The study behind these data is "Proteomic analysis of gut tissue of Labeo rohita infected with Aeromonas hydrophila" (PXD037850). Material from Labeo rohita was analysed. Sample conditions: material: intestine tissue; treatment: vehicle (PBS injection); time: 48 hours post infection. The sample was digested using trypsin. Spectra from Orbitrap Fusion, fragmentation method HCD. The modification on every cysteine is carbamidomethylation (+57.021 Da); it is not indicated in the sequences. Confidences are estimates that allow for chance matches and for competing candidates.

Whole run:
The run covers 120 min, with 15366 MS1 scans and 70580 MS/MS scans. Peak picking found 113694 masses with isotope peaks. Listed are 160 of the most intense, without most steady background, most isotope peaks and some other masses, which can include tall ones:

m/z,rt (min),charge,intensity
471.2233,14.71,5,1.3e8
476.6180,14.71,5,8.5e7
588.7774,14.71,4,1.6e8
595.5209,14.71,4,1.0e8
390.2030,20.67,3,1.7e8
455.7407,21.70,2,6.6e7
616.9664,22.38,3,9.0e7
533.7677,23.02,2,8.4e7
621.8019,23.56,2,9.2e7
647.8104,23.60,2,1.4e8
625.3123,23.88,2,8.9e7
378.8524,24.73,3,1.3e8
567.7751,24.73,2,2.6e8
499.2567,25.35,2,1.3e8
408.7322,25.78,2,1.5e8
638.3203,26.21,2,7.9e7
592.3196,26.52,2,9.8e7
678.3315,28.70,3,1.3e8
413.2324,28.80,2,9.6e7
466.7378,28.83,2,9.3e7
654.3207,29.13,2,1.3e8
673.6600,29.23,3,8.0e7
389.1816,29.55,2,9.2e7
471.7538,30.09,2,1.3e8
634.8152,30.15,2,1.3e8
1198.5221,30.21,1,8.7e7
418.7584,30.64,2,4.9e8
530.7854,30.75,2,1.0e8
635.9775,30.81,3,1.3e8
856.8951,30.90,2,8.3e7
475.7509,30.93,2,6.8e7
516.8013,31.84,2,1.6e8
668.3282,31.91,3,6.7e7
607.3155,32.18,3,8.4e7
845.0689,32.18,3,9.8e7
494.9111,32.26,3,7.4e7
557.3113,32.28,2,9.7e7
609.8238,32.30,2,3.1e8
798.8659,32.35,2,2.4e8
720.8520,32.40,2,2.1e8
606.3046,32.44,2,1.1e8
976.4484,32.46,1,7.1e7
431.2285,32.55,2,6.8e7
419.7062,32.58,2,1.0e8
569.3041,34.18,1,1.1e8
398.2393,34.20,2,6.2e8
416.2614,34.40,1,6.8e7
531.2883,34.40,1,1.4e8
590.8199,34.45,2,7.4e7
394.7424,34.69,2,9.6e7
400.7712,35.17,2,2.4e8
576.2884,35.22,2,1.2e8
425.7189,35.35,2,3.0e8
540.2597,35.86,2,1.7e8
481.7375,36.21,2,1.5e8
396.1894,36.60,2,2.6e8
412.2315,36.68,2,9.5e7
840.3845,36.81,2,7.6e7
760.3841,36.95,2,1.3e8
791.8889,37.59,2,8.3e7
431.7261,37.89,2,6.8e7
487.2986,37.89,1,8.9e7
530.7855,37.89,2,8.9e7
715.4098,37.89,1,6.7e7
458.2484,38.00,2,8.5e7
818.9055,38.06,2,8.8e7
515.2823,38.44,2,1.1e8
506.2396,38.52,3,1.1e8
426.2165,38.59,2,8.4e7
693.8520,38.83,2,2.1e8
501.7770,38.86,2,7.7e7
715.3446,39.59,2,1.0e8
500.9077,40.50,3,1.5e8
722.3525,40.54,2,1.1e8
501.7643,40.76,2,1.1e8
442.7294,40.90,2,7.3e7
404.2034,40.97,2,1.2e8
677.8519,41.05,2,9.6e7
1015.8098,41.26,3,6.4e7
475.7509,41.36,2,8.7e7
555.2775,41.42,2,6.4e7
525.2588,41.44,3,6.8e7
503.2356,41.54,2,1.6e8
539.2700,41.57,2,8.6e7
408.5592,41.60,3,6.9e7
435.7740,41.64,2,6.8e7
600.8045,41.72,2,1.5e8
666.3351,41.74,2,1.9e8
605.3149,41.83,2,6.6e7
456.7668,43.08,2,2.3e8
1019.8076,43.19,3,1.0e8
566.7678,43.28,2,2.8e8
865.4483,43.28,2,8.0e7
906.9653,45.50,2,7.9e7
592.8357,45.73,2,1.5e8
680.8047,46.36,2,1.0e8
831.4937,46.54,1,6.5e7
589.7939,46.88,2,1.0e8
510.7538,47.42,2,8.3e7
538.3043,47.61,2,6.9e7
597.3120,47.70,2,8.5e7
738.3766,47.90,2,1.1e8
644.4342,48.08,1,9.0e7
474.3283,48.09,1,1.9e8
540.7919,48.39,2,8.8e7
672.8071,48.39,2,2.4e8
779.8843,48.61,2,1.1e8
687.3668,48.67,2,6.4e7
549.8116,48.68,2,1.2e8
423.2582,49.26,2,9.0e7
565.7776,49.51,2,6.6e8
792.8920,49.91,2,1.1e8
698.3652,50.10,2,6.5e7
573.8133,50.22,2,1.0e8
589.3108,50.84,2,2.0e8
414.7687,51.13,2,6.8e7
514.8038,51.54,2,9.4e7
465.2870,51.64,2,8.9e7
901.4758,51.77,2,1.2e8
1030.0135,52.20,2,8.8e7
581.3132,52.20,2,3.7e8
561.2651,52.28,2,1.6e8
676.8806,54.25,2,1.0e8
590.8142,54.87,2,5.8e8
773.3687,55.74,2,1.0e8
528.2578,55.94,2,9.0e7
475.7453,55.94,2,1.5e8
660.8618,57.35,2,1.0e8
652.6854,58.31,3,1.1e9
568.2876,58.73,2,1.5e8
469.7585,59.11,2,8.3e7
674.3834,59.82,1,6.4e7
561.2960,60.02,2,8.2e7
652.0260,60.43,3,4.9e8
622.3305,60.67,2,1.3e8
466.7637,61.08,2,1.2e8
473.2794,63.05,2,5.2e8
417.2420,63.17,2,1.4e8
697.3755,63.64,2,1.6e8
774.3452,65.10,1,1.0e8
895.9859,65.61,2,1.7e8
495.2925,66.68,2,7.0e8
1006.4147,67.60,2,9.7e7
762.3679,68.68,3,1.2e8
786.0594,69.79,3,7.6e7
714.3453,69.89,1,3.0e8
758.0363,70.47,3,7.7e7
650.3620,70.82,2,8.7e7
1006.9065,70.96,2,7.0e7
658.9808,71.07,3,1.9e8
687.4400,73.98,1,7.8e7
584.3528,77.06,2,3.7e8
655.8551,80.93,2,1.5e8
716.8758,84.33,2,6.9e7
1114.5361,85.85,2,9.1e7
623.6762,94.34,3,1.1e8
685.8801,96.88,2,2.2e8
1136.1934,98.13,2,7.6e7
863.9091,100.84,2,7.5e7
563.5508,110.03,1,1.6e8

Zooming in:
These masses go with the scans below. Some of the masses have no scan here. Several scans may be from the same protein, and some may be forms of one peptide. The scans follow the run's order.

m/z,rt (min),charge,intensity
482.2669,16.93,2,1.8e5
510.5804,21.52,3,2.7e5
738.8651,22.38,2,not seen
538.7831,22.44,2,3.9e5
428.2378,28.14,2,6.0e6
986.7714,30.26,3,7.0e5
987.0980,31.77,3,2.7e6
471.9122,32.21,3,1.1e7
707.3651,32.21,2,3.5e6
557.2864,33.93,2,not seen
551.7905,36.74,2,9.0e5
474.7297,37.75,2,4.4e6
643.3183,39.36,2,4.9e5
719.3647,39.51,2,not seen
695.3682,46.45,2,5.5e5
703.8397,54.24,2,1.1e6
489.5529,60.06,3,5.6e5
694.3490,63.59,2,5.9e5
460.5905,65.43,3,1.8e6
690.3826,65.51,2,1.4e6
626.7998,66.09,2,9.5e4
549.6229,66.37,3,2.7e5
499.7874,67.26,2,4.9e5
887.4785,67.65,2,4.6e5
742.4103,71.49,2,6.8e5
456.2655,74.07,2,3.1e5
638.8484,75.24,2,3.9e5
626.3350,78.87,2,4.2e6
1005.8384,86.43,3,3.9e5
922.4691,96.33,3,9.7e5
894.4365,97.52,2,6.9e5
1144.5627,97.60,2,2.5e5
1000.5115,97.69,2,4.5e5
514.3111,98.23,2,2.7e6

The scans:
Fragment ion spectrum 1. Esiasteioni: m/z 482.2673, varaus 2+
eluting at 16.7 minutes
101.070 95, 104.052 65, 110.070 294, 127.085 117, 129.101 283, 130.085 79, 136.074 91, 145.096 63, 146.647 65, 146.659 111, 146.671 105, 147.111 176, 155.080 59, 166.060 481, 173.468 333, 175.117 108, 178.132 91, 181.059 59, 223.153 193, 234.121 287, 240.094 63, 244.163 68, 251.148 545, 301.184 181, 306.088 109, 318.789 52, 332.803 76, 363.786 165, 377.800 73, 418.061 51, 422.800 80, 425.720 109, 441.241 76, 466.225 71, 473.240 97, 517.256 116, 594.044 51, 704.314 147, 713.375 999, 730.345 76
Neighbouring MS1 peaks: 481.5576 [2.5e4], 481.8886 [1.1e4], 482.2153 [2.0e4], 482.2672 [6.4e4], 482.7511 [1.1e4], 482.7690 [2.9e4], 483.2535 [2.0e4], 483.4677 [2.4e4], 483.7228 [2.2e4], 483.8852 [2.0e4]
ID: IHPVSEGPK
Chance of being right: 0.98
Protein: Chromosomal D1-like protein (ROHU_010679, A0A498LPJ1)
Annotated peaks: y1 147.11, y2 244.16, y3 301.18, y5 517.26, y7 713.38, y8++ 425.72, b2 251.15, y1-H2O 129.10, y1-NH3 130.09, a2 223.15, int GP-CO 127.09, int GP 155.08, immonium H 110.07

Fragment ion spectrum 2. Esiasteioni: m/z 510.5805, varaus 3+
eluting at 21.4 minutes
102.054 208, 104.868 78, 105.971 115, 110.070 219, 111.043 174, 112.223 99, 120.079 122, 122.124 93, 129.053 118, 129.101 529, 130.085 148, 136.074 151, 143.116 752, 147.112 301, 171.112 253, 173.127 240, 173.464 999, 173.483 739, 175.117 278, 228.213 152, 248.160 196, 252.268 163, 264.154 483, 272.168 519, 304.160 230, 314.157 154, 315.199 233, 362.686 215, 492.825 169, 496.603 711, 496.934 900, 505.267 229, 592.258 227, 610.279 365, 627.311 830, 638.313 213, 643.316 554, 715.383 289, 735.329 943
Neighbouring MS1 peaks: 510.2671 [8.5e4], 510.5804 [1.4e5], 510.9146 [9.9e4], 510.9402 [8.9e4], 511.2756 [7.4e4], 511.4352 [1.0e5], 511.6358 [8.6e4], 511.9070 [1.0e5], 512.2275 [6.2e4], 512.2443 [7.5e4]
ID: TKDPANPAPETCTK
Chance of being right: 0.90
Protein: Polyamine deacetylase HDAC10 (H4Q32_018711, A0ABQ8LCZ0)
Annotated peaks: y1 147.11, y2 248.16, y6 735.33, b6 627.31, b6++ 314.16, b7++ 362.69, y1-H2O 129.10, y1-NH3 130.09, b6-NH3 610.28, immonium E 102.05

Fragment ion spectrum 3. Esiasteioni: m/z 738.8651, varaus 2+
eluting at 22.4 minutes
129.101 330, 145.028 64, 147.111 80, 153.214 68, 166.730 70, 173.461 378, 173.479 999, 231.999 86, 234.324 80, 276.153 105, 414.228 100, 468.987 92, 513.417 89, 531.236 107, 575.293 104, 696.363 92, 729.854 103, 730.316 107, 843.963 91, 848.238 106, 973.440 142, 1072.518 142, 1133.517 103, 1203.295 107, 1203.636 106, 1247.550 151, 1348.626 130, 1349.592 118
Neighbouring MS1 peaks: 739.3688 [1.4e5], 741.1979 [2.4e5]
ID: none found

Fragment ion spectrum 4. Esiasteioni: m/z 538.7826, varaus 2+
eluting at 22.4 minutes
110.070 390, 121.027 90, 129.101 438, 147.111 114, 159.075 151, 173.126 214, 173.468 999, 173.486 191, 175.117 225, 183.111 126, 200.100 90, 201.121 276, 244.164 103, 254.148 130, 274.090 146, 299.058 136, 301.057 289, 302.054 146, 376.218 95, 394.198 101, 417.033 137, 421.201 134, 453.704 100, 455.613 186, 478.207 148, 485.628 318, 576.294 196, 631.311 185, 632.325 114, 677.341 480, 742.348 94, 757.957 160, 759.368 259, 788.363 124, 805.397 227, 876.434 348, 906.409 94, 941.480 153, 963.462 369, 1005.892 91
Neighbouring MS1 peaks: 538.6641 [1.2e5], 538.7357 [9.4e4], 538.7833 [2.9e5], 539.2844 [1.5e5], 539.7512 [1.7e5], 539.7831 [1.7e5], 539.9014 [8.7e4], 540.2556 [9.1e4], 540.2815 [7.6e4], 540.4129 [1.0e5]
ID: LSAQTAETQK
Chance of being right: 0.99
Protein: General vesicular transport factor p115 (ROHU_014100, A0A498NY54)
Annotated peaks: y1 147.11, y3 376.22, y5 576.29, y6 677.34, y7 805.40, y8 876.43, y9 963.46, b2 201.12, y1-H2O 129.10, y7-NH3 788.36, y7-H2O++ 394.20, b2-H2O 183.11, b3-H2O 254.15, a2 173.13, a3 244.16

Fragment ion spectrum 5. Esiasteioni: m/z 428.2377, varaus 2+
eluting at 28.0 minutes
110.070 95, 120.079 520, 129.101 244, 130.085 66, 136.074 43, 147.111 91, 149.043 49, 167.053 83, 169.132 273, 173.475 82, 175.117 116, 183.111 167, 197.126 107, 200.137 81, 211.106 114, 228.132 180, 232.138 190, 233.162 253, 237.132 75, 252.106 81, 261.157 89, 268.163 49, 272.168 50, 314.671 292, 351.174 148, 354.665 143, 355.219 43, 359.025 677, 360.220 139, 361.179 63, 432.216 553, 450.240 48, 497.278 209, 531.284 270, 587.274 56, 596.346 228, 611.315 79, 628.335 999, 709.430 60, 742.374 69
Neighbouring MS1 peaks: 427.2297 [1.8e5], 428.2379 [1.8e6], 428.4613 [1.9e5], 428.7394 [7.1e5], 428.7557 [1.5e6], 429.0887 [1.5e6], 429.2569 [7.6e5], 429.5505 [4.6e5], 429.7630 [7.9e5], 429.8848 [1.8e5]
ID: INPVAEGR
Chance of being right: 0.99
Protein: Chromosomal D1-like protein (ROHU_010679, A0A498LPJ1)
Annotated peaks: y1 175.12, y2 232.14, y3 361.18, y4 432.22, y5 531.28, y6 628.34, y6++ 314.67, y7 742.37, b2 228.13, b2-NH3 211.11, a2 200.14, int PV-CO 169.13, int PV 197.13, int PVA 268.16

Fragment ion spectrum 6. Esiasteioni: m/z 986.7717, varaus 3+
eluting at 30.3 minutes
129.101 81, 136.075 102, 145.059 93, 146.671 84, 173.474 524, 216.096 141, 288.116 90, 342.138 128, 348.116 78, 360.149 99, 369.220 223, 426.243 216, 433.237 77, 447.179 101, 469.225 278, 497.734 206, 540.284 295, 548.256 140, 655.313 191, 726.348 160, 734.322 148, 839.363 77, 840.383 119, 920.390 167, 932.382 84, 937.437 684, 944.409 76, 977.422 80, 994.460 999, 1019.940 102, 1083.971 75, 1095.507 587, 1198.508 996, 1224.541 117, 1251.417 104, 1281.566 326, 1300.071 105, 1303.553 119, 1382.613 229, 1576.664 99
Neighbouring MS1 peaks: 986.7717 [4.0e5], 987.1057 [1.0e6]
ID: SGSQSSEEKPASGASGETGETGPNADNGPPR
Chance of being right: 0.99
Protein: Chromosomal D1-like protein (ROHU_010679, A0A498LPJ1)
Annotated peaks: y3 369.22, y4 426.24, y5 540.28, y6 655.31, y7 726.35, y8 840.38, y9 937.44, y9++ 469.23, y10 994.46, y10++ 497.73, y11 1095.51, y11++ 548.26, y12 1224.54, y13 1281.57, y14 1382.61, y22++ 1019.94, y27++ 1300.07, b2 145.06, b4 360.15, b5 447.18, b9 920.39, b14 1303.55, b17 1576.66, b18++ 839.36, b20++ 932.38, y10-NH3 977.42, b4-H2O 342.14, int SQ 216.10, int GET 288.12

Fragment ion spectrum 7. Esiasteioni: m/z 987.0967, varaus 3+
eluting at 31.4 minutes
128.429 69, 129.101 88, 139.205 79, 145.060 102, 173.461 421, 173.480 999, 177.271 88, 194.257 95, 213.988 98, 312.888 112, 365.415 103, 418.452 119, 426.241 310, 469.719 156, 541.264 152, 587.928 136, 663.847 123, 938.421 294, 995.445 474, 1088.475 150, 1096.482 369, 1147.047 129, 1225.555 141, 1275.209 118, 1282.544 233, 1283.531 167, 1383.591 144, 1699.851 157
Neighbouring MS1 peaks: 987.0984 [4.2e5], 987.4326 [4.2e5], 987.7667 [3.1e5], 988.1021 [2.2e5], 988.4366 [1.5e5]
Against scan 6, this peptide measures about 0.97 Da heavier. The peaks in common include scan 6's b2 and y4. Moved by the same mass, divided by the ion's charge: that scan's y5 to 541.26, y9 to 938.42, y9++ to 469.72, y10 to 995.45, y11 to 1096.48.
ID: SGSQSSEEKPASGASGETGETGPNADN[Deamidated]GPPR
Chance of being right: 0.90
Protein: Chromosomal D1-like protein (ROHU_010679, A0A498LPJ1)
Annotated peaks: y4 426.24, y5 541.26, y9 938.42, y9++ 469.72, y10 995.45, y11 1096.48, y12 1225.56, y13 1282.54, y14 1383.59, b2 145.06, b11 1088.48

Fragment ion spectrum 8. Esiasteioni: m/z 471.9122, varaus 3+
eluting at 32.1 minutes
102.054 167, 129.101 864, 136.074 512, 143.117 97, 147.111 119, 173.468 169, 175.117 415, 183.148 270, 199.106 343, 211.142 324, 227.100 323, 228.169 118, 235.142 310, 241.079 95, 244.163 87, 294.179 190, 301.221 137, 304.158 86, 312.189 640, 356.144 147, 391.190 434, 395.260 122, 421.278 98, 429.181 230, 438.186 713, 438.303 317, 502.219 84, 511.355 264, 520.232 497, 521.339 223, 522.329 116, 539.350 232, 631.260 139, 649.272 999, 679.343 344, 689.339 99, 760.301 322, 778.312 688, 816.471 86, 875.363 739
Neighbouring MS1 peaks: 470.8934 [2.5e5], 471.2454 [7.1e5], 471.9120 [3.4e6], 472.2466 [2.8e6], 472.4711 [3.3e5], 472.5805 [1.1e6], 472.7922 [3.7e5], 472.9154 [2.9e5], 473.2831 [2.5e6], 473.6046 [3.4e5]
ID: KVPLTPEEESER
Chance of being right: 0.99
Protein: Chromosomal D1-like protein (ROHU_010679, A0A498LPJ1)
Annotated peaks: y1 175.12, y2 304.16, y3 391.19, y4 520.23, y5 649.27, y6 778.31, y7 875.36, y7++ 438.19, b2 228.17, b4 438.30, b5 539.35, y4-H2O 502.22, y5-H2O 631.26, y6-H2O 760.30, y7-H2O++ 429.18, b2-NH3 211.14, b4-NH3 421.28, b5-H2O 521.34, b5-NH3 522.33, a5 511.36, int TP 199.11, int PE 227.10, int PLT-H2O 294.18, int PLT 312.19, int PEE 356.14, immonium E 102.05

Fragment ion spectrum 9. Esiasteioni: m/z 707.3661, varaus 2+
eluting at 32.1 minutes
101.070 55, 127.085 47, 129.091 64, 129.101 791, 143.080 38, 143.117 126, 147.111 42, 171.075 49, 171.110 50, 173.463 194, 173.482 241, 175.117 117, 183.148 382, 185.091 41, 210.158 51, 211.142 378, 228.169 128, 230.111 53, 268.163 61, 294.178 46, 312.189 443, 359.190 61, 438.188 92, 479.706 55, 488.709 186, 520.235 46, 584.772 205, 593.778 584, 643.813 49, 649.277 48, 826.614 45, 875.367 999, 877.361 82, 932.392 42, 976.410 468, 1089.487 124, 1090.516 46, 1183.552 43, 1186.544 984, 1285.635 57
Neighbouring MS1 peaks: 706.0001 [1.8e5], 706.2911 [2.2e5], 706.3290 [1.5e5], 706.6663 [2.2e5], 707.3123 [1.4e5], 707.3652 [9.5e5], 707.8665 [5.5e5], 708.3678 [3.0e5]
The same neutral mass as scan 8, in a different charge state and at about the same time. The peaks in common include that scan's b2, y1, y4, y5, y7 and y7++.
ID: KVPLTPEEESER
Chance of being right: 0.99
Protein: Chromosomal D1-like protein (ROHU_010679, A0A498LPJ1)
Annotated peaks: y1 175.12, y4 520.24, y5 649.28, y7 875.37, y7++ 438.19, y8 976.41, y8++ 488.71, y9 1089.49, y10 1186.54, y10++ 593.78, y11 1285.64, b2 228.17, y8-H2O++ 479.71, y10-H2O++ 584.77, b2-H2O 210.16, b2-NH3 211.14, int PLT-H2O 294.18, int PLT 312.19

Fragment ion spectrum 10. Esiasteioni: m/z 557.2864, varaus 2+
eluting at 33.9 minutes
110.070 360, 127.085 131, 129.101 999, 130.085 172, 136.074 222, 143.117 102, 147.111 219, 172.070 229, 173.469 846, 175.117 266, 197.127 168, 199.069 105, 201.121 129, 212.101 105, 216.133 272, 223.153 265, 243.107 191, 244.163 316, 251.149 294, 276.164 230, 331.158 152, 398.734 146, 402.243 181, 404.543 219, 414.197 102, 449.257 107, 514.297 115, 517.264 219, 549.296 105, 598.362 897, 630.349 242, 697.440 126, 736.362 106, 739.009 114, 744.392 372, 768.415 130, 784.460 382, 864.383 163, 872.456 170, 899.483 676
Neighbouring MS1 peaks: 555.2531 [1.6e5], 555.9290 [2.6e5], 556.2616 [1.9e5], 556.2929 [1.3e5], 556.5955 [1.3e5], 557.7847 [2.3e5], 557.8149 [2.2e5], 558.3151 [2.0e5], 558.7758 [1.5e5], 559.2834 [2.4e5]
ID: unknown

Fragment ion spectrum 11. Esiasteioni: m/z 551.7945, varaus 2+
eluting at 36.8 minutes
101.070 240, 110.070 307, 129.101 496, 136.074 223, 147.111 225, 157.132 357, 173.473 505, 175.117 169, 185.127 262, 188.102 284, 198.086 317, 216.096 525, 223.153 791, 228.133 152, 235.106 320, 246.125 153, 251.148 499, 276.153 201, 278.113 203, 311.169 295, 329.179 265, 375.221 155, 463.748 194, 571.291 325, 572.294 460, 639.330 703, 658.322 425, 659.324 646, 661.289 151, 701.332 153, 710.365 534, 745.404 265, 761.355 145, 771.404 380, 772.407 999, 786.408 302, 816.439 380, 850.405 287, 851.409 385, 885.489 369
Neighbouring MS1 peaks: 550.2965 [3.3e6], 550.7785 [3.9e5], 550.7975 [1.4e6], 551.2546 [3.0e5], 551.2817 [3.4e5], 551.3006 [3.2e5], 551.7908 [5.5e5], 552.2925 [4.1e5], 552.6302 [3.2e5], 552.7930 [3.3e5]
ID: ASQAAEAVLDK
Chance of being right: 0.50
Protein: Very long-chain specific acyl-CoA dehydrogenase, mitochondrial (ROHU_036796, A0A498MKU0), if the peptide is right
Annotated peaks: y1 147.11, y3 375.22, y7 745.40, y8 816.44, y1-H2O 129.10, y6-NH3++ 329.18, y9-H2O++ 463.75, immonium Q 101.07

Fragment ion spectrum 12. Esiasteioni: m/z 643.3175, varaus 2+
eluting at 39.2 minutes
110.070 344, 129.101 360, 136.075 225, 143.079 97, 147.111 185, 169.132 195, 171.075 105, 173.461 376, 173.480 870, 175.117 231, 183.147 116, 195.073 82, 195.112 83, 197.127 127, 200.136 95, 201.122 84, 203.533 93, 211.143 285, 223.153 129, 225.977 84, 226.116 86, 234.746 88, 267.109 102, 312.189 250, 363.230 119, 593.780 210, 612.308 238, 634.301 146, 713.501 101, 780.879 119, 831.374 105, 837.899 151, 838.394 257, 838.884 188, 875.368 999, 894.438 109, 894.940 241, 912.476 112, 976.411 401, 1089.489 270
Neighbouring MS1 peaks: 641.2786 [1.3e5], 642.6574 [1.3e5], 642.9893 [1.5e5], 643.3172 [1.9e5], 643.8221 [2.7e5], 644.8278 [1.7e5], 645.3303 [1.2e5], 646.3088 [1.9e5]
Against scan 9, the neutral mass is about 128.10 Da lighter. The peaks in common include that scan's y1, y7, y8, y9 and y10++.
ID: VPLTPEEESER
Chance of being right: 0.90
Protein: Chromosomal D1-like protein (ROHU_010679, A0A498LPJ1)
Annotated peaks: y1 175.12, y7 875.37, y8 976.41, y9 1089.49, y10++ 593.78, b2 197.13, a2 169.13, prec-H2O++ 634.30, int PLT 312.19

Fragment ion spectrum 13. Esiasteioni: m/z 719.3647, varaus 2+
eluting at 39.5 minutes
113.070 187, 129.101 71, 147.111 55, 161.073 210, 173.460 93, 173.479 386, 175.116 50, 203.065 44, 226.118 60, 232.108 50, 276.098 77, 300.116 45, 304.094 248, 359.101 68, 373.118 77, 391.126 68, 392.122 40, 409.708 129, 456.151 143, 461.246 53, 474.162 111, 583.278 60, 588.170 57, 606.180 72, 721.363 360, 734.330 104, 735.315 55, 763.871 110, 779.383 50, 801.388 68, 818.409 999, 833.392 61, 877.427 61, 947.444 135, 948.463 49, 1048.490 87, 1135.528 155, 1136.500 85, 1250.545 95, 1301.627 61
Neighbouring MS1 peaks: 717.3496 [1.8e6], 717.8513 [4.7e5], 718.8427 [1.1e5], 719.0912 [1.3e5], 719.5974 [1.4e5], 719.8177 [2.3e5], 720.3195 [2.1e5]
ID: no confident match

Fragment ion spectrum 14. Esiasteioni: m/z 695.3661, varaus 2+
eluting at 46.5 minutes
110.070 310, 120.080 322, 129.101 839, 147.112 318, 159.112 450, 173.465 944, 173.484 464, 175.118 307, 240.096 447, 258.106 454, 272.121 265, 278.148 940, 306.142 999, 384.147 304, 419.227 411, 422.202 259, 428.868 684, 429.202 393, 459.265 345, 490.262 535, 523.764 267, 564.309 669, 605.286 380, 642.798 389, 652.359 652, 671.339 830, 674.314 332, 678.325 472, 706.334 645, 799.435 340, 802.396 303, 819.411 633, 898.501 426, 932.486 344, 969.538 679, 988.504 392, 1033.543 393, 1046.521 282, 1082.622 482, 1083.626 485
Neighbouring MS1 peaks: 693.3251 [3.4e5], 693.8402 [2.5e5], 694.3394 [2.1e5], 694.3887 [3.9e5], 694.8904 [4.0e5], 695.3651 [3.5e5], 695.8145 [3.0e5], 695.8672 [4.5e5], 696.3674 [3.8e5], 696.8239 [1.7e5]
ID: EQVTLLTSQNEK
Chance of being right: 0.99
Protein: General vesicular transport factor p115 (ROHU_014100, A0A498NY54)
Annotated peaks: y1 147.11, y5 605.29, y6 706.33, y7 819.41, y9 1033.54, b2 258.11, y1-H2O 129.10, y7-NH3 802.40, b2-H2O 240.10

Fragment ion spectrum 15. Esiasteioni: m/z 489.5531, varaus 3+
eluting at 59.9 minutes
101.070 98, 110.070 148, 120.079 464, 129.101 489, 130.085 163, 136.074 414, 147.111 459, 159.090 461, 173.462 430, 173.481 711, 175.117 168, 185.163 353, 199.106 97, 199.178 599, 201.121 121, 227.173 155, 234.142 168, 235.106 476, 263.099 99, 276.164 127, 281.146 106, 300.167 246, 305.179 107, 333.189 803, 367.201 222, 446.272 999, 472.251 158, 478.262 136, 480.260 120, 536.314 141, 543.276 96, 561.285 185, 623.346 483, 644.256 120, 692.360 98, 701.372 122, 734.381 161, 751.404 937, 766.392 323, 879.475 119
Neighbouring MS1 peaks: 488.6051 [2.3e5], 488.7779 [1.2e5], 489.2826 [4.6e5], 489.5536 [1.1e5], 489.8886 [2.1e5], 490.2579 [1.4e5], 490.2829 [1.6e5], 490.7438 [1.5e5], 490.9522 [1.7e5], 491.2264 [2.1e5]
ID: DFYHDLDPTESK
Chance of being right: 0.90
Protein: Heat shock 70 kDa protein 12A (ROHU_001263, A0A498P302)
Annotated peaks: y1 147.11, y2 234.14, y5 561.29, y5++ 281.15, b2 263.10, y1-H2O 129.10, y1-NH3 130.09, y5-H2O 543.28, a2 235.11, immonium H 110.07, immonium F 120.08, immonium Y 136.07

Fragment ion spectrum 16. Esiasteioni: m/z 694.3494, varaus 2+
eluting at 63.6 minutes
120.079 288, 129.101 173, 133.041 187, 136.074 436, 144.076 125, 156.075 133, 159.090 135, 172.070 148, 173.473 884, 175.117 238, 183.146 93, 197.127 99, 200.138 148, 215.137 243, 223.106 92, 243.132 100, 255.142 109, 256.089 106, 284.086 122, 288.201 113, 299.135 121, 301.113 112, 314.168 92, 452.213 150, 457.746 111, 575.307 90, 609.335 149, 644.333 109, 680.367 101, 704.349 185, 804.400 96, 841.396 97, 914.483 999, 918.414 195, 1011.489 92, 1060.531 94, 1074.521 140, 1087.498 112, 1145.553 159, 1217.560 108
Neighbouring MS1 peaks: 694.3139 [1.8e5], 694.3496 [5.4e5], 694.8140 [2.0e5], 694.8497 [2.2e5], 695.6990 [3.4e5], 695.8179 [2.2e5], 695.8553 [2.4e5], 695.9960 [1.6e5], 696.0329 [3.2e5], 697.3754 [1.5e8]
ID: ELACPLELSAER
Chance of being right: 0.99
Protein: GDH 6PGL endoplasmic bifunctional-like protein (ROHU_011295, A0A498LNH7)
Annotated peaks: y1 175.12, y5 575.31, y6 704.35, y8 914.48, y8++ 457.75, y9 1074.52, y10 1145.55, b2 243.13, b3 314.17, a2 215.14, immonium C(cam) 133.04

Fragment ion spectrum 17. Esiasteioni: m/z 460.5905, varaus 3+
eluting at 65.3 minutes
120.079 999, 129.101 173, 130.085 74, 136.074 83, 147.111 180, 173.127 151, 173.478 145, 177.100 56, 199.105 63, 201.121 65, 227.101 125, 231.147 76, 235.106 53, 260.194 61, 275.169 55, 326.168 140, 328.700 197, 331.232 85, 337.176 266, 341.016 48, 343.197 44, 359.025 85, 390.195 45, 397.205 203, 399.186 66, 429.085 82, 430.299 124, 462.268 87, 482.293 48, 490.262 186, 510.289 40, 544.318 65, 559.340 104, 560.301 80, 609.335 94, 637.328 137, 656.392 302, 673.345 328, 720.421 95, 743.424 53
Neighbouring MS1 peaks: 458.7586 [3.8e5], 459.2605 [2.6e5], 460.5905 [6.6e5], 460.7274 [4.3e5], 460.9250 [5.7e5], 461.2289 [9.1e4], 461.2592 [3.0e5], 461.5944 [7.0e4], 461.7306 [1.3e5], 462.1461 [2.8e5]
ID: KVDFFSPEVAIK
Chance of being right: 0.99
Protein: Chromosomal D1-like protein (ROHU_010679, A0A498LPJ1)
Annotated peaks: y1 147.11, y2 260.19, y3 331.23, y4 430.30, y5 559.34, y6 656.39, y6++ 328.70, y7 743.42, b3 343.20, b4 490.26, b5 637.33, y1-H2O 129.10, y1-NH3 130.09, b3-NH3 326.17, a4 462.27, a5 609.34, int PE-CO 199.11, int PE 227.10, int FS 235.11, int PEVA 397.21, int PEVAI 510.29, immonium F 120.08

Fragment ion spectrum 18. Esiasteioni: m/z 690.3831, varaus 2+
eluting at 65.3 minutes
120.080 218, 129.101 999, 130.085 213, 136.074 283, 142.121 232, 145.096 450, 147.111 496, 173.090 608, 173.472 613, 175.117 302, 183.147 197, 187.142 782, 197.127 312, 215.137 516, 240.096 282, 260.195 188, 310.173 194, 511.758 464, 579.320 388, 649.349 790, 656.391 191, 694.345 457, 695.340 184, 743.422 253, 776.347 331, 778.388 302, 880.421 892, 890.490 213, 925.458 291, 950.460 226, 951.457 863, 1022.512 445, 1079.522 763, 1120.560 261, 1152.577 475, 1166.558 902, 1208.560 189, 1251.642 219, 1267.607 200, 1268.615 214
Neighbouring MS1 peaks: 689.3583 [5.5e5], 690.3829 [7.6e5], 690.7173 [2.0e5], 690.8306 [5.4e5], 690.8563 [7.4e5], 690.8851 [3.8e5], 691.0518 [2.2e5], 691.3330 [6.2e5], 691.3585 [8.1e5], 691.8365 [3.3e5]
The same neutral mass as scan 17, at another charge and at about the same time. Recurring here: scan 17's y1, y2, y6 and y7.
ID: KVDFFSPEVAIK
Chance of being right: 0.99
Protein: Chromosomal D1-like protein (ROHU_010679, A0A498LPJ1)
Annotated peaks: y1 147.11, y2 260.20, y6 656.39, y7 743.42, y8 890.49, y10 1152.58, y11 1251.64, b8 950.46, b10 1120.56, y1-H2O 129.10, y1-NH3 130.09, immonium F 120.08
Likely also present: TAEQAWDYLQR (2+, m/z 690.83): b2 173.09, y1 175.12, y4 579.32, y5 694.35, y6 880.42, y7 951.46, y8 1079.52, y9 1208.56

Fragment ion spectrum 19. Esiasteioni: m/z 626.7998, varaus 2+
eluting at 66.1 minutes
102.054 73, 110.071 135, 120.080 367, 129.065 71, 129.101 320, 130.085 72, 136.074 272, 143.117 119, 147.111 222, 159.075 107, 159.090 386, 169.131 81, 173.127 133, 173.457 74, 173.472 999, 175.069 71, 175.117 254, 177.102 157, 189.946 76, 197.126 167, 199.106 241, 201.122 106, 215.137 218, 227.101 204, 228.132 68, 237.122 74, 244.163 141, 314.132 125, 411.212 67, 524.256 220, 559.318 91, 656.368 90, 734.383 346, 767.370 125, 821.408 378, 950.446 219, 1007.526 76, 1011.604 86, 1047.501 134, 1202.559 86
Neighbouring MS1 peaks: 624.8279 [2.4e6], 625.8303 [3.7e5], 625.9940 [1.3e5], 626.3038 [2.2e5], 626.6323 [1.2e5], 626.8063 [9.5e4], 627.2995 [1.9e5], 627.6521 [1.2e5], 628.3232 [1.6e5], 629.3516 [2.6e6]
ID: no peptide assigned

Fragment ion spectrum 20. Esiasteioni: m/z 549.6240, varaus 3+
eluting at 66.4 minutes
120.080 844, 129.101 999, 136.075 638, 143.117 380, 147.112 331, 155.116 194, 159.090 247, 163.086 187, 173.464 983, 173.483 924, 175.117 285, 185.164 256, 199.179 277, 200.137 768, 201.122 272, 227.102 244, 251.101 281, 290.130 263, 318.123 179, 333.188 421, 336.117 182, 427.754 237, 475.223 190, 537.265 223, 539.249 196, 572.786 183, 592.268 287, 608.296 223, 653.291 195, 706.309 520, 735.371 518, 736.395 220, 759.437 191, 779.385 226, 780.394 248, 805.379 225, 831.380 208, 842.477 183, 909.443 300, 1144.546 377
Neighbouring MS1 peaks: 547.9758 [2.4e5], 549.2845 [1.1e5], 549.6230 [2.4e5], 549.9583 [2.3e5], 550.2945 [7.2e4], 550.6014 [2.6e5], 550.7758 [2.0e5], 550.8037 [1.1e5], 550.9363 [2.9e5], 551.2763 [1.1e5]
ID: NLFKPELVNSGDWK
Chance of being right: 0.90
Protein: GDH 6PGL endoplasmic bifunctional-like protein (ROHU_011295, A0A498LNH7)
Annotated peaks: y1 147.11, y2 333.19, y5 592.27, y6 706.31, y7 805.38, y10 1144.55, y10++ 572.79, b7 842.48, y1-H2O 129.10, a2 200.14, immonium F 120.08, immonium W 159.09

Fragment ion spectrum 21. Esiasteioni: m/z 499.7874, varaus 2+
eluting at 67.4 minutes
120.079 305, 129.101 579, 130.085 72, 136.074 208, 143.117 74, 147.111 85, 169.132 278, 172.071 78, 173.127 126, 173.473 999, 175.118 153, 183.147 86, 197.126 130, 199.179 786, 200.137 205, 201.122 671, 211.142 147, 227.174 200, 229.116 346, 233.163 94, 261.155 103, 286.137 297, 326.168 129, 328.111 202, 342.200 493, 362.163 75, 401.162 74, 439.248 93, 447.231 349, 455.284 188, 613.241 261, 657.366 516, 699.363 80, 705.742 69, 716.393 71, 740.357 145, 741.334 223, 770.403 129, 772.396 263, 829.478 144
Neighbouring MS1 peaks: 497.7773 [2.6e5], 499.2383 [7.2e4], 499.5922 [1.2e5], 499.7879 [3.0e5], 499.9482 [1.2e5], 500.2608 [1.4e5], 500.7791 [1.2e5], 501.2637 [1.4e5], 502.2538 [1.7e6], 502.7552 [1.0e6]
ID: LLDPIWNK
Chance of being right: 0.99
Protein: GDH 6PGL endoplasmic bifunctional-like protein (ROHU_011295, A0A498LNH7)
Annotated peaks: y1 147.11, y2 261.16, y3 447.23, y5 657.37, y6 772.40, b2 227.17, b3 342.20, b4 439.25, y1-H2O 129.10, y1-NH3 130.09, a2 199.18, int LDP 326.17

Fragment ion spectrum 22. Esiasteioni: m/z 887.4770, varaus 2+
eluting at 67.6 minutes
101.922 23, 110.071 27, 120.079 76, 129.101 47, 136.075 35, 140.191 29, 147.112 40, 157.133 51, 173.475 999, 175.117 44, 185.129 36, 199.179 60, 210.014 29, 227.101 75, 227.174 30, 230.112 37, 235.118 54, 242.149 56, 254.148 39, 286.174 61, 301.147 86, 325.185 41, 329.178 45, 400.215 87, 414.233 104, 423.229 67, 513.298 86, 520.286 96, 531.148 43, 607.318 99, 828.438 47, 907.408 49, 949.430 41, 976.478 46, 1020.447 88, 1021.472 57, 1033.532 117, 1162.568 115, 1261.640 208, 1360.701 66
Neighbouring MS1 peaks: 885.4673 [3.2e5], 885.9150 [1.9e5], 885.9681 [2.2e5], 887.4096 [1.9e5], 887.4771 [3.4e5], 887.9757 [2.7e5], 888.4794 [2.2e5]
ID: AISAAVVENGGVVSPHPLG
Chance of being right: 0.99
Protein: Very long-chain specific acyl-CoA dehydrogenase, mitochondrial (ROHU_036796, A0A498MKU0)
Annotated peaks: y3 286.17, y4 423.23, y5 520.29, y6 607.32, y11 1033.53, y12 1162.57, y13 1261.64, y14 1360.70, b2 185.13, b5 414.23, b6 513.30, b3-H2O 254.15, b4-H2O 325.19, a2 157.13, int SAA 230.11, int AAV 242.15, int SAAV 329.18, immonium H 110.07

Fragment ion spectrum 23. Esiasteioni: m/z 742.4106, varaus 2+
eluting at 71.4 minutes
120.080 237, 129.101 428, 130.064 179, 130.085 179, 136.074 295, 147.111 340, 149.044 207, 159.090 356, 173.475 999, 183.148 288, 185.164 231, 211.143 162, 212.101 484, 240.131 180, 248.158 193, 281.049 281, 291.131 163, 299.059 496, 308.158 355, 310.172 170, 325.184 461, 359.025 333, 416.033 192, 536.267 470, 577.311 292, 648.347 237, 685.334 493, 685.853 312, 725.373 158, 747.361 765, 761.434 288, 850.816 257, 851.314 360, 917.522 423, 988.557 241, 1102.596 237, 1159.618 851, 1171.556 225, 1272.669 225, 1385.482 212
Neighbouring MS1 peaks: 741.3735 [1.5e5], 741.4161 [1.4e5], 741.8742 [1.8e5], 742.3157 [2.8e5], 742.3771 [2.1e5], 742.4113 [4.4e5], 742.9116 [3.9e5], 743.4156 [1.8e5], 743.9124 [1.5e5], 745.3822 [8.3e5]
ID: NPLGNAGVLASEITK
Chance of being right: 0.99
Protein: Very long-chain specific acyl-CoA dehydrogenase, mitochondrial (ROHU_036796, A0A498MKU0)
Annotated peaks: y1 147.11, y2 248.16, y5 577.31, y6 648.35, y7 761.43, y9 917.52, y10 988.56, y11 1102.60, y12 1159.62, b2 212.10, b3 325.18, y1-H2O 129.10, y1-NH3 130.09, b3-NH3 308.16

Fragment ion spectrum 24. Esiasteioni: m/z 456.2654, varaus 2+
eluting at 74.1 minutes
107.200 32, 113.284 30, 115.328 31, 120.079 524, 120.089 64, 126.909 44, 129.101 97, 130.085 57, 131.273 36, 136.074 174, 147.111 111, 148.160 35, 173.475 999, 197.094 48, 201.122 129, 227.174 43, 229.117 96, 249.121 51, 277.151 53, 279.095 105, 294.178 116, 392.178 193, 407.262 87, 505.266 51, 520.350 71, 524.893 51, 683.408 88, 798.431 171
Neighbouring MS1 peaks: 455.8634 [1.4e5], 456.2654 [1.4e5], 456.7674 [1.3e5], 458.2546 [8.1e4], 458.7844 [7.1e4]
ID: IDYILFK
Chance of being right: 0.95
Protein: Sphingomyelin phosphodiesterase 2-like protein (ROHU_034355, A0A498L8M4)
Annotated peaks: y1 147.11, y2 294.18, y3 407.26, y4 520.35, y5 683.41, y6 798.43, b2 229.12, b3 392.18, b4 505.27, y1-H2O 129.10, y1-NH3 130.09, y2-NH3 277.15, a2 201.12, int IL 227.17, int DY 279.10, immonium F 120.08, immonium Y 136.07

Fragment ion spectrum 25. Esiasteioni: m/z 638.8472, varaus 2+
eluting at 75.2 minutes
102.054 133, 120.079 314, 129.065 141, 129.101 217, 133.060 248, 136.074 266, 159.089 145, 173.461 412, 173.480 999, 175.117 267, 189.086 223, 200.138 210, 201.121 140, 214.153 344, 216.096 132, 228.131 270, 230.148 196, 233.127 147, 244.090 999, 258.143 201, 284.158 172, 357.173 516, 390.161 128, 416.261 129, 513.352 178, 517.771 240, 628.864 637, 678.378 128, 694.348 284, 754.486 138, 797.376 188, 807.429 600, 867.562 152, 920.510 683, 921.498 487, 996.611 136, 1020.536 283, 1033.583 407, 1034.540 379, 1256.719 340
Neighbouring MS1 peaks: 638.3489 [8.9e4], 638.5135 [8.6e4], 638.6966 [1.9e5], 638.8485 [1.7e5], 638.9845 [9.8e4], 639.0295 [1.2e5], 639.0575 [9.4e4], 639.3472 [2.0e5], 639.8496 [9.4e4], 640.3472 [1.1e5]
ID: DQIILYDLQR
Chance of being right: 0.99
Protein: Aminopeptidase N (H4Q32_001900, A0ABQ8MJ72)
Annotated peaks: y1 175.12, y3 416.26, y5 694.35, y6 807.43, y7 920.51, y8 1033.58, b2 244.09, b3 357.17, a2 216.10, immonium Y 136.07

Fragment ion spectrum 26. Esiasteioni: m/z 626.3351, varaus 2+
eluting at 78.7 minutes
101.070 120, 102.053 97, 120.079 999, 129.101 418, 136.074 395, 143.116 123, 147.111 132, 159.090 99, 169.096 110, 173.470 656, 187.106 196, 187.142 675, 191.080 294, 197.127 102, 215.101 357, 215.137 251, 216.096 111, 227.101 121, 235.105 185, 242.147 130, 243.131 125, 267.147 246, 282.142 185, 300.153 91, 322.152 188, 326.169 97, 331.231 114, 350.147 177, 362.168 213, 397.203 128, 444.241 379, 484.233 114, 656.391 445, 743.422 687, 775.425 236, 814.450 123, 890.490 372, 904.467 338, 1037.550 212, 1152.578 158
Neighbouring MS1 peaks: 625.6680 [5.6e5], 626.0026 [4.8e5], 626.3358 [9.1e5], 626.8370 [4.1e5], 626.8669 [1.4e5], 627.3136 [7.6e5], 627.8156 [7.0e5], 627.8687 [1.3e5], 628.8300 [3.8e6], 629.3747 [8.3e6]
Against scan 17, the neutral mass is about 128.09 Da lighter. Recurring here: scan 17's y1, y3, y6 and y7. Shifted by that mass: scan 17's b3 to 215.10 (b2 here), b4 to 362.17 (b3 here).
ID: VDFFSPEVAIK
Chance of being right: 0.99
Protein: Chromosomal D1-like protein (ROHU_010679, A0A498LPJ1)
Annotated peaks: y1 147.11, y3 331.23, y6 656.39, y7 743.42, y8 890.49, y9 1037.55, y10 1152.58, b2 215.10, b3 362.17, y1-H2O 129.10, a2 187.11, int EVA-H2O 282.14, int EVA 300.15, int PEV 326.17, int PEVA 397.20, immonium E 102.05, immonium F 120.08

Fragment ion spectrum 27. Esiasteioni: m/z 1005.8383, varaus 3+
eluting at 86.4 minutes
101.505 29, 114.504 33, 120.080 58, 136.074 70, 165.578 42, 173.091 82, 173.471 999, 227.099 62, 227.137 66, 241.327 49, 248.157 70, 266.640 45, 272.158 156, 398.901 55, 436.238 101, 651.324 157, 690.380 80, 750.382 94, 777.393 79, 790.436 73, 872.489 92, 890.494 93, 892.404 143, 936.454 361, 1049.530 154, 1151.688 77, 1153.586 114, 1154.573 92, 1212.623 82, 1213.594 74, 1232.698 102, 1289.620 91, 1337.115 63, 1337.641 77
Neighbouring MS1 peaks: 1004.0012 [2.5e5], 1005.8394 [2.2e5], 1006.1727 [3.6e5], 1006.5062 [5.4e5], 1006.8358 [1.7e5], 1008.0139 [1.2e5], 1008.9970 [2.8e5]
ID: TAVAPPPGVEISLPEGCQYLGEVSQSTTK
Chance of being right: 0.90
Protein: Polyamine deacetylase HDAC10 (H4Q32_018711, A0ABQ8LCZ0)
Annotated peaks: y2 248.16, y4 436.24, y6 651.32, y7 750.38, y9 936.45, y10 1049.53, y16++ 892.40, b2 173.09, b3 272.16, b9 790.44, b13 1232.70, int PE 227.10, immonium Y 136.07

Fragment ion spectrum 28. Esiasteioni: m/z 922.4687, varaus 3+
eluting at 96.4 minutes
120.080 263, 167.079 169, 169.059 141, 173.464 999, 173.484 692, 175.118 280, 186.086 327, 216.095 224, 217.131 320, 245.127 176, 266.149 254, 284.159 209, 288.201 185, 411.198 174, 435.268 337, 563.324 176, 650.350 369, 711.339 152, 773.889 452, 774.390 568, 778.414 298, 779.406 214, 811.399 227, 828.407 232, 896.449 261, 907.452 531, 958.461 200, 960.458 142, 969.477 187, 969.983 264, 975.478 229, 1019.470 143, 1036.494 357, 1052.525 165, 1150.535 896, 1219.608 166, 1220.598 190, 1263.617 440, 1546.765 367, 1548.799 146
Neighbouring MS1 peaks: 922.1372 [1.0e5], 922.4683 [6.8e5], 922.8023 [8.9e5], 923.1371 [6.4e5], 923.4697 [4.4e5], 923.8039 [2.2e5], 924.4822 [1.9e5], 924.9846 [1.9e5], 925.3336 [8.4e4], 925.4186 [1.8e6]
ID: GQINTSQVFPFPSVLNEEQSQFLR
Chance of being right: 0.99
Protein: Very long-chain specific acyl-CoA dehydrogenase, mitochondrial (ROHU_036796, A0A498MKU0)
Annotated peaks: y1 175.12, y2 288.20, y3 435.27, y4 563.32, y5 650.35, y6 778.41, y7 907.45, y8 1036.49, y9 1150.54, y10 1263.62, y13 1546.77, y13++ 773.89, y16++ 969.48, b2 186.09, b8 828.41, b9 975.48, b11 1219.61, y8-NH3 1019.47, y16-H2O++ 960.46, b2-NH3 169.06, b7-H2O 711.34, b8-NH3 811.40, b9-NH3 958.46, int NT 216.10, int FP-CO 217.13, int FP 245.13, int PSV-H2O 266.15, int PSV 284.16, immonium F 120.08, y13++ 13C 774.39, y16++ 13C 969.98

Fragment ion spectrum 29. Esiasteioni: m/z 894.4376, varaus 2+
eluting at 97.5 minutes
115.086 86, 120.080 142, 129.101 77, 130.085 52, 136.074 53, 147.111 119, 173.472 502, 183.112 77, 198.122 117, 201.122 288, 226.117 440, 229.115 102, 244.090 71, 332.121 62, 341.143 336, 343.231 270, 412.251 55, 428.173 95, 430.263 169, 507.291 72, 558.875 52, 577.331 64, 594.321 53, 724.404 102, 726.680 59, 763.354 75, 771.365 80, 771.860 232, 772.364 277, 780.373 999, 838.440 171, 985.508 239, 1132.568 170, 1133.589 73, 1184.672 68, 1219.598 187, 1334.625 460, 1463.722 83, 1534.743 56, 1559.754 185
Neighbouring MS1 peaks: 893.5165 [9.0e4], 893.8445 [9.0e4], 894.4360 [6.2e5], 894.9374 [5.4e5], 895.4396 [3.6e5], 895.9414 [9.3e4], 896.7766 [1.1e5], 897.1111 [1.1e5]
ID: EVPQDSFFNFFSPVK
Chance of being right: 0.99
Protein: Nucleosome assembly 1-like 4 isoform X1 (ROHU_009206, A0A498L642)
Annotated peaks: y1 147.11, y3 343.23, y4 430.26, y5 577.33, y6 724.40, y7 838.44, y8 985.51, y9 1132.57, y10 1219.60, y11 1334.63, y13 1559.75, y13++ 780.37, b2 229.12, y1-H2O 129.10, y1-NH3 130.09, y4-H2O 412.25, y13-H2O++ 771.37, y13-NH3++ 771.86, a2 201.12, int PQ-CO 198.12, int PQ 226.12, int QD 244.09, int PQD 341.14, int PQDS 428.17, immonium F 120.08, y13-NH3++ 13C 772.36

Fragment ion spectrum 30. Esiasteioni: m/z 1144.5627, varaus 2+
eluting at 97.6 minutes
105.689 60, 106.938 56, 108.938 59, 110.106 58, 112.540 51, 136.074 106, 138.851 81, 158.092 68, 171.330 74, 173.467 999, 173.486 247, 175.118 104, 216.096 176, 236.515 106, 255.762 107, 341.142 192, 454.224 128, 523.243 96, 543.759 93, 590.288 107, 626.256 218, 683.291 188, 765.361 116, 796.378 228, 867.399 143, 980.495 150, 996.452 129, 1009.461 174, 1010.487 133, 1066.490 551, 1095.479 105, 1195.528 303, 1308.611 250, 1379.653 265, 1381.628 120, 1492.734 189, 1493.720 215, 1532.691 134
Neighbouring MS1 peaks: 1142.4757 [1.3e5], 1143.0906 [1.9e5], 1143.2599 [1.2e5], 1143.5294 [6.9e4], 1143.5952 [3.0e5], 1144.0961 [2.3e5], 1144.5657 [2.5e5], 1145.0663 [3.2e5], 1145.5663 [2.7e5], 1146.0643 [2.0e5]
ID: DNPDQLIIALEPEAASIYCR
Chance of being right: 0.90
Protein: Heat shock 70 kDa protein 12A (ROHU_001263, A0A498P302)
Annotated peaks: y1 175.12, y9 1066.49, y10 1195.53, y11 1308.61, y12 1379.65, y13 1492.73, b6 683.29, b7 796.38, b9 980.50, y1-NH3 158.09, int PDQ 341.14, int PDQL 454.22, immonium Y 136.07

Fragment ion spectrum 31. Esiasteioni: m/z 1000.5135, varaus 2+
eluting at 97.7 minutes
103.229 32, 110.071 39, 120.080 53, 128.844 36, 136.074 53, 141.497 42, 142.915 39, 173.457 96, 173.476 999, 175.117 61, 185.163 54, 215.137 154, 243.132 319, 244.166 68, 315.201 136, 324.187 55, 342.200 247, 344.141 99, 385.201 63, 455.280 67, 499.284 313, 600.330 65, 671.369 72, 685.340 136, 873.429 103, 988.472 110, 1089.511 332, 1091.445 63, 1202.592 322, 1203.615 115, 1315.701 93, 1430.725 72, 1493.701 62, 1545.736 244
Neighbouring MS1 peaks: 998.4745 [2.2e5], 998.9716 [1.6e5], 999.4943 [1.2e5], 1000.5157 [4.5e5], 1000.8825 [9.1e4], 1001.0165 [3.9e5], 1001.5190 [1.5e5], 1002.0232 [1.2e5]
ID: ELVIDDIITDAMATPSPAK
Chance of being right: 0.99
Protein: Heat shock 70 kDa protein 12A (ROHU_001263, A0A498P302)
Annotated peaks: y3 315.20, y5 499.28, y6 600.33, y7 671.37, y10 988.47, y11 1089.51, y12 1202.59, y13 1315.70, y14 1430.73, y15 1545.74, b2 243.13, b3 342.20, b4 455.28, b6 685.34, y4-NH3 385.20, b3-H2O 324.19, a2 215.14, int IDD 344.14

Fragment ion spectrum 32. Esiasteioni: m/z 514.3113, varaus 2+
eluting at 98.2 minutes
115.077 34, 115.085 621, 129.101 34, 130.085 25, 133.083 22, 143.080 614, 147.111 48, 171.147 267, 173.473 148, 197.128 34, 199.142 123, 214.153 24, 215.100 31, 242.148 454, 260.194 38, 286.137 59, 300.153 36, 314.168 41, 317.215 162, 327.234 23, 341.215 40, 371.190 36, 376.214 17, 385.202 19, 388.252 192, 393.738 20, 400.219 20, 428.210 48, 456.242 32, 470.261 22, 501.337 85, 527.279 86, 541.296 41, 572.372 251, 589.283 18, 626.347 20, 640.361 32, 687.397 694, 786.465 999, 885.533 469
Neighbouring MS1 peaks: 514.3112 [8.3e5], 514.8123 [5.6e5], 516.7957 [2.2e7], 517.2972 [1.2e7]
ID: NLLEGLLQK
Chance of being right: 0.60
Protein: Serine/threonine-protein kinase Sgk1 (H4Q32_015607, A0ABQ8LGE9), if the peptide is right
Annotated peaks: y1 147.11, y3 388.25, y4 501.34, y6 687.40, b3 341.22, b4 470.26, b5 527.28, b6 640.36, y1-H2O 129.10, y1-NH3 130.09, int LEG 300.15

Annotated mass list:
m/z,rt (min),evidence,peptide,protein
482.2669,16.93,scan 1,IHPVSEGPK,Chromosomal D1-like protein (A0A498LPJ1)
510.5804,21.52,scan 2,TKDPANPAPETCTK,Polyamine deacetylase HDAC10 (A0ABQ8LCZ0)
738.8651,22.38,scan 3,not assigned,-
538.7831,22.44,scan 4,LSAQTAETQK,General vesicular transport factor p115 (A0A498NY54)
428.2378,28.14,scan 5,INPVAEGR,Chromosomal D1-like protein (A0A498LPJ1)
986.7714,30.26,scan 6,SGSQSSEEKPASGASGETGETGPNADNGPPR,Chromosomal D1-like protein (A0A498LPJ1)
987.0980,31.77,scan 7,SGSQSSEEKPASGASGETGETGPNADN[Deamidated]GPPR,Chromosomal D1-like protein (A0A498LPJ1)
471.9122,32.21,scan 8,KVPLTPEEESER,Chromosomal D1-like protein (A0A498LPJ1)
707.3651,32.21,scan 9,KVPLTPEEESER,Chromosomal D1-like protein (A0A498LPJ1)
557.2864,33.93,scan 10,not assigned,-
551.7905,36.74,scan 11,ASQAAEAVLDK (uncertain),"Very long-chain specific acyl-CoA dehydrogenase, mitochondrial (A0A498MKU0), if the peptide is right"
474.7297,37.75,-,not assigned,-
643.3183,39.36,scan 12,VPLTPEEESER,Chromosomal D1-like protein (A0A498LPJ1)
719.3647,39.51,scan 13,not assigned,-
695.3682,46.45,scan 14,EQVTLLTSQNEK,General vesicular transport factor p115 (A0A498NY54)
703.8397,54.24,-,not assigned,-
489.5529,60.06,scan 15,DFYHDLDPTESK,Heat shock 70 kDa protein 12A (A0A498P302)
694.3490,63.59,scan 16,ELACPLELSAER,GDH 6PGL endoplasmic bifunctional-like protein (A0A498LNH7)
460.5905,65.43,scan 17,KVDFFSPEVAIK,Chromosomal D1-like protein (A0A498LPJ1)
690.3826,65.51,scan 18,KVDFFSPEVAIK,Chromosomal D1-like protein (A0A498LPJ1)
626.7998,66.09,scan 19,not assigned,-
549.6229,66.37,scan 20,NLFKPELVNSGDWK,GDH 6PGL endoplasmic bifunctional-like protein (A0A498LNH7)
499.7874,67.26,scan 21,LLDPIWNK,GDH 6PGL endoplasmic bifunctional-like protein (A0A498LNH7)
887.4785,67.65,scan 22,AISAAVVENGGVVSPHPLG,"Very long-chain specific acyl-CoA dehydrogenase, mitochondrial (A0A498MKU0)"
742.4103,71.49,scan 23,NPLGNAGVLASEITK,"Very long-chain specific acyl-CoA dehydrogenase, mitochondrial (A0A498MKU0)"
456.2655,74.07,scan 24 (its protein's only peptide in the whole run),IDYILFK,Sphingomyelin phosphodiesterase 2-like protein (A0A498L8M4) (rests on one peptide)
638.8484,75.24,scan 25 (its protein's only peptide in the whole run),DQIILYDLQR,Aminopeptidase N (A0ABQ8MJ72) (rests on one peptide)
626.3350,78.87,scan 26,VDFFSPEVAIK,Chromosomal D1-like protein (A0A498LPJ1)
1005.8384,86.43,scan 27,TAVAPPPGVEISLPEGCQYLGEVSQSTTK,Polyamine deacetylase HDAC10 (A0ABQ8LCZ0)
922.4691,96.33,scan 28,GQINTSQVFPFPSVLNEEQSQFLR,"Very long-chain specific acyl-CoA dehydrogenase, mitochondrial (A0A498MKU0)"
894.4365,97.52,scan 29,EVPQDSFFNFFSPVK,Nucleosome assembly 1-like 4 isoform X1 (A0A498L642)
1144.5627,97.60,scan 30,DNPDQLIIALEPEAASIYCR,Heat shock 70 kDa protein 12A (A0A498P302)
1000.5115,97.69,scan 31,ELVIDDIITDAMATPSPAK,Heat shock 70 kDa protein 12A (A0A498P302)
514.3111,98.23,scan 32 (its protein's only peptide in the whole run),NLLEGLLQK (uncertain),"Serine/threonine-protein kinase Sgk1 (A0ABQ8LGE9), if the peptide is right (rests on one peptide)"

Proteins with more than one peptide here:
- Scans 1, 5, 6, 7, 8, 9, 12, 17, 18 and 26: 7 peptides of Chromosomal D1-like protein (ROHU_010679, A0A498LPJ1). These scans cover residues 50-61, 81-92, 131-138, 222-230 and 245-275 of its 314 residues.
- Scans 2 and 27: 2 peptides of Polyamine deacetylase HDAC10 (H4Q32_018711, A0ABQ8LCZ0). These scans cover residues 288-301 and 322-350 of its 581 residues.
- Scans 4 and 14: 2 peptides of General vesicular transport factor p115 (ROHU_014100, A0A498NY54). These scans cover residues 1041-1052 and 1208-1217 of its 1715 residues.
- Scans 15, 30 and 31: 3 peptides of Heat shock 70 kDa protein 12A (ROHU_001263, A0A498P302). These scans cover residues 5-23, 117-128 and 225-244 of its 641 residues.
- Scans 16, 20 and 21: 3 peptides of GDH 6PGL endoplasmic bifunctional-like protein (ROHU_011295, A0A498LNH7). These scans cover residues 100-111, 241-248 and 429-442 of its 801 residues.
- Scans 22, 23 and 28: 3 peptides of Very long-chain specific acyl-CoA dehydrogenase, mitochondrial (ROHU_036796, A0A498MKU0). These scans cover residues 841-864, 1254-1268 and 1396-1414 of its 1415 residues. Scan 11 may belong here too.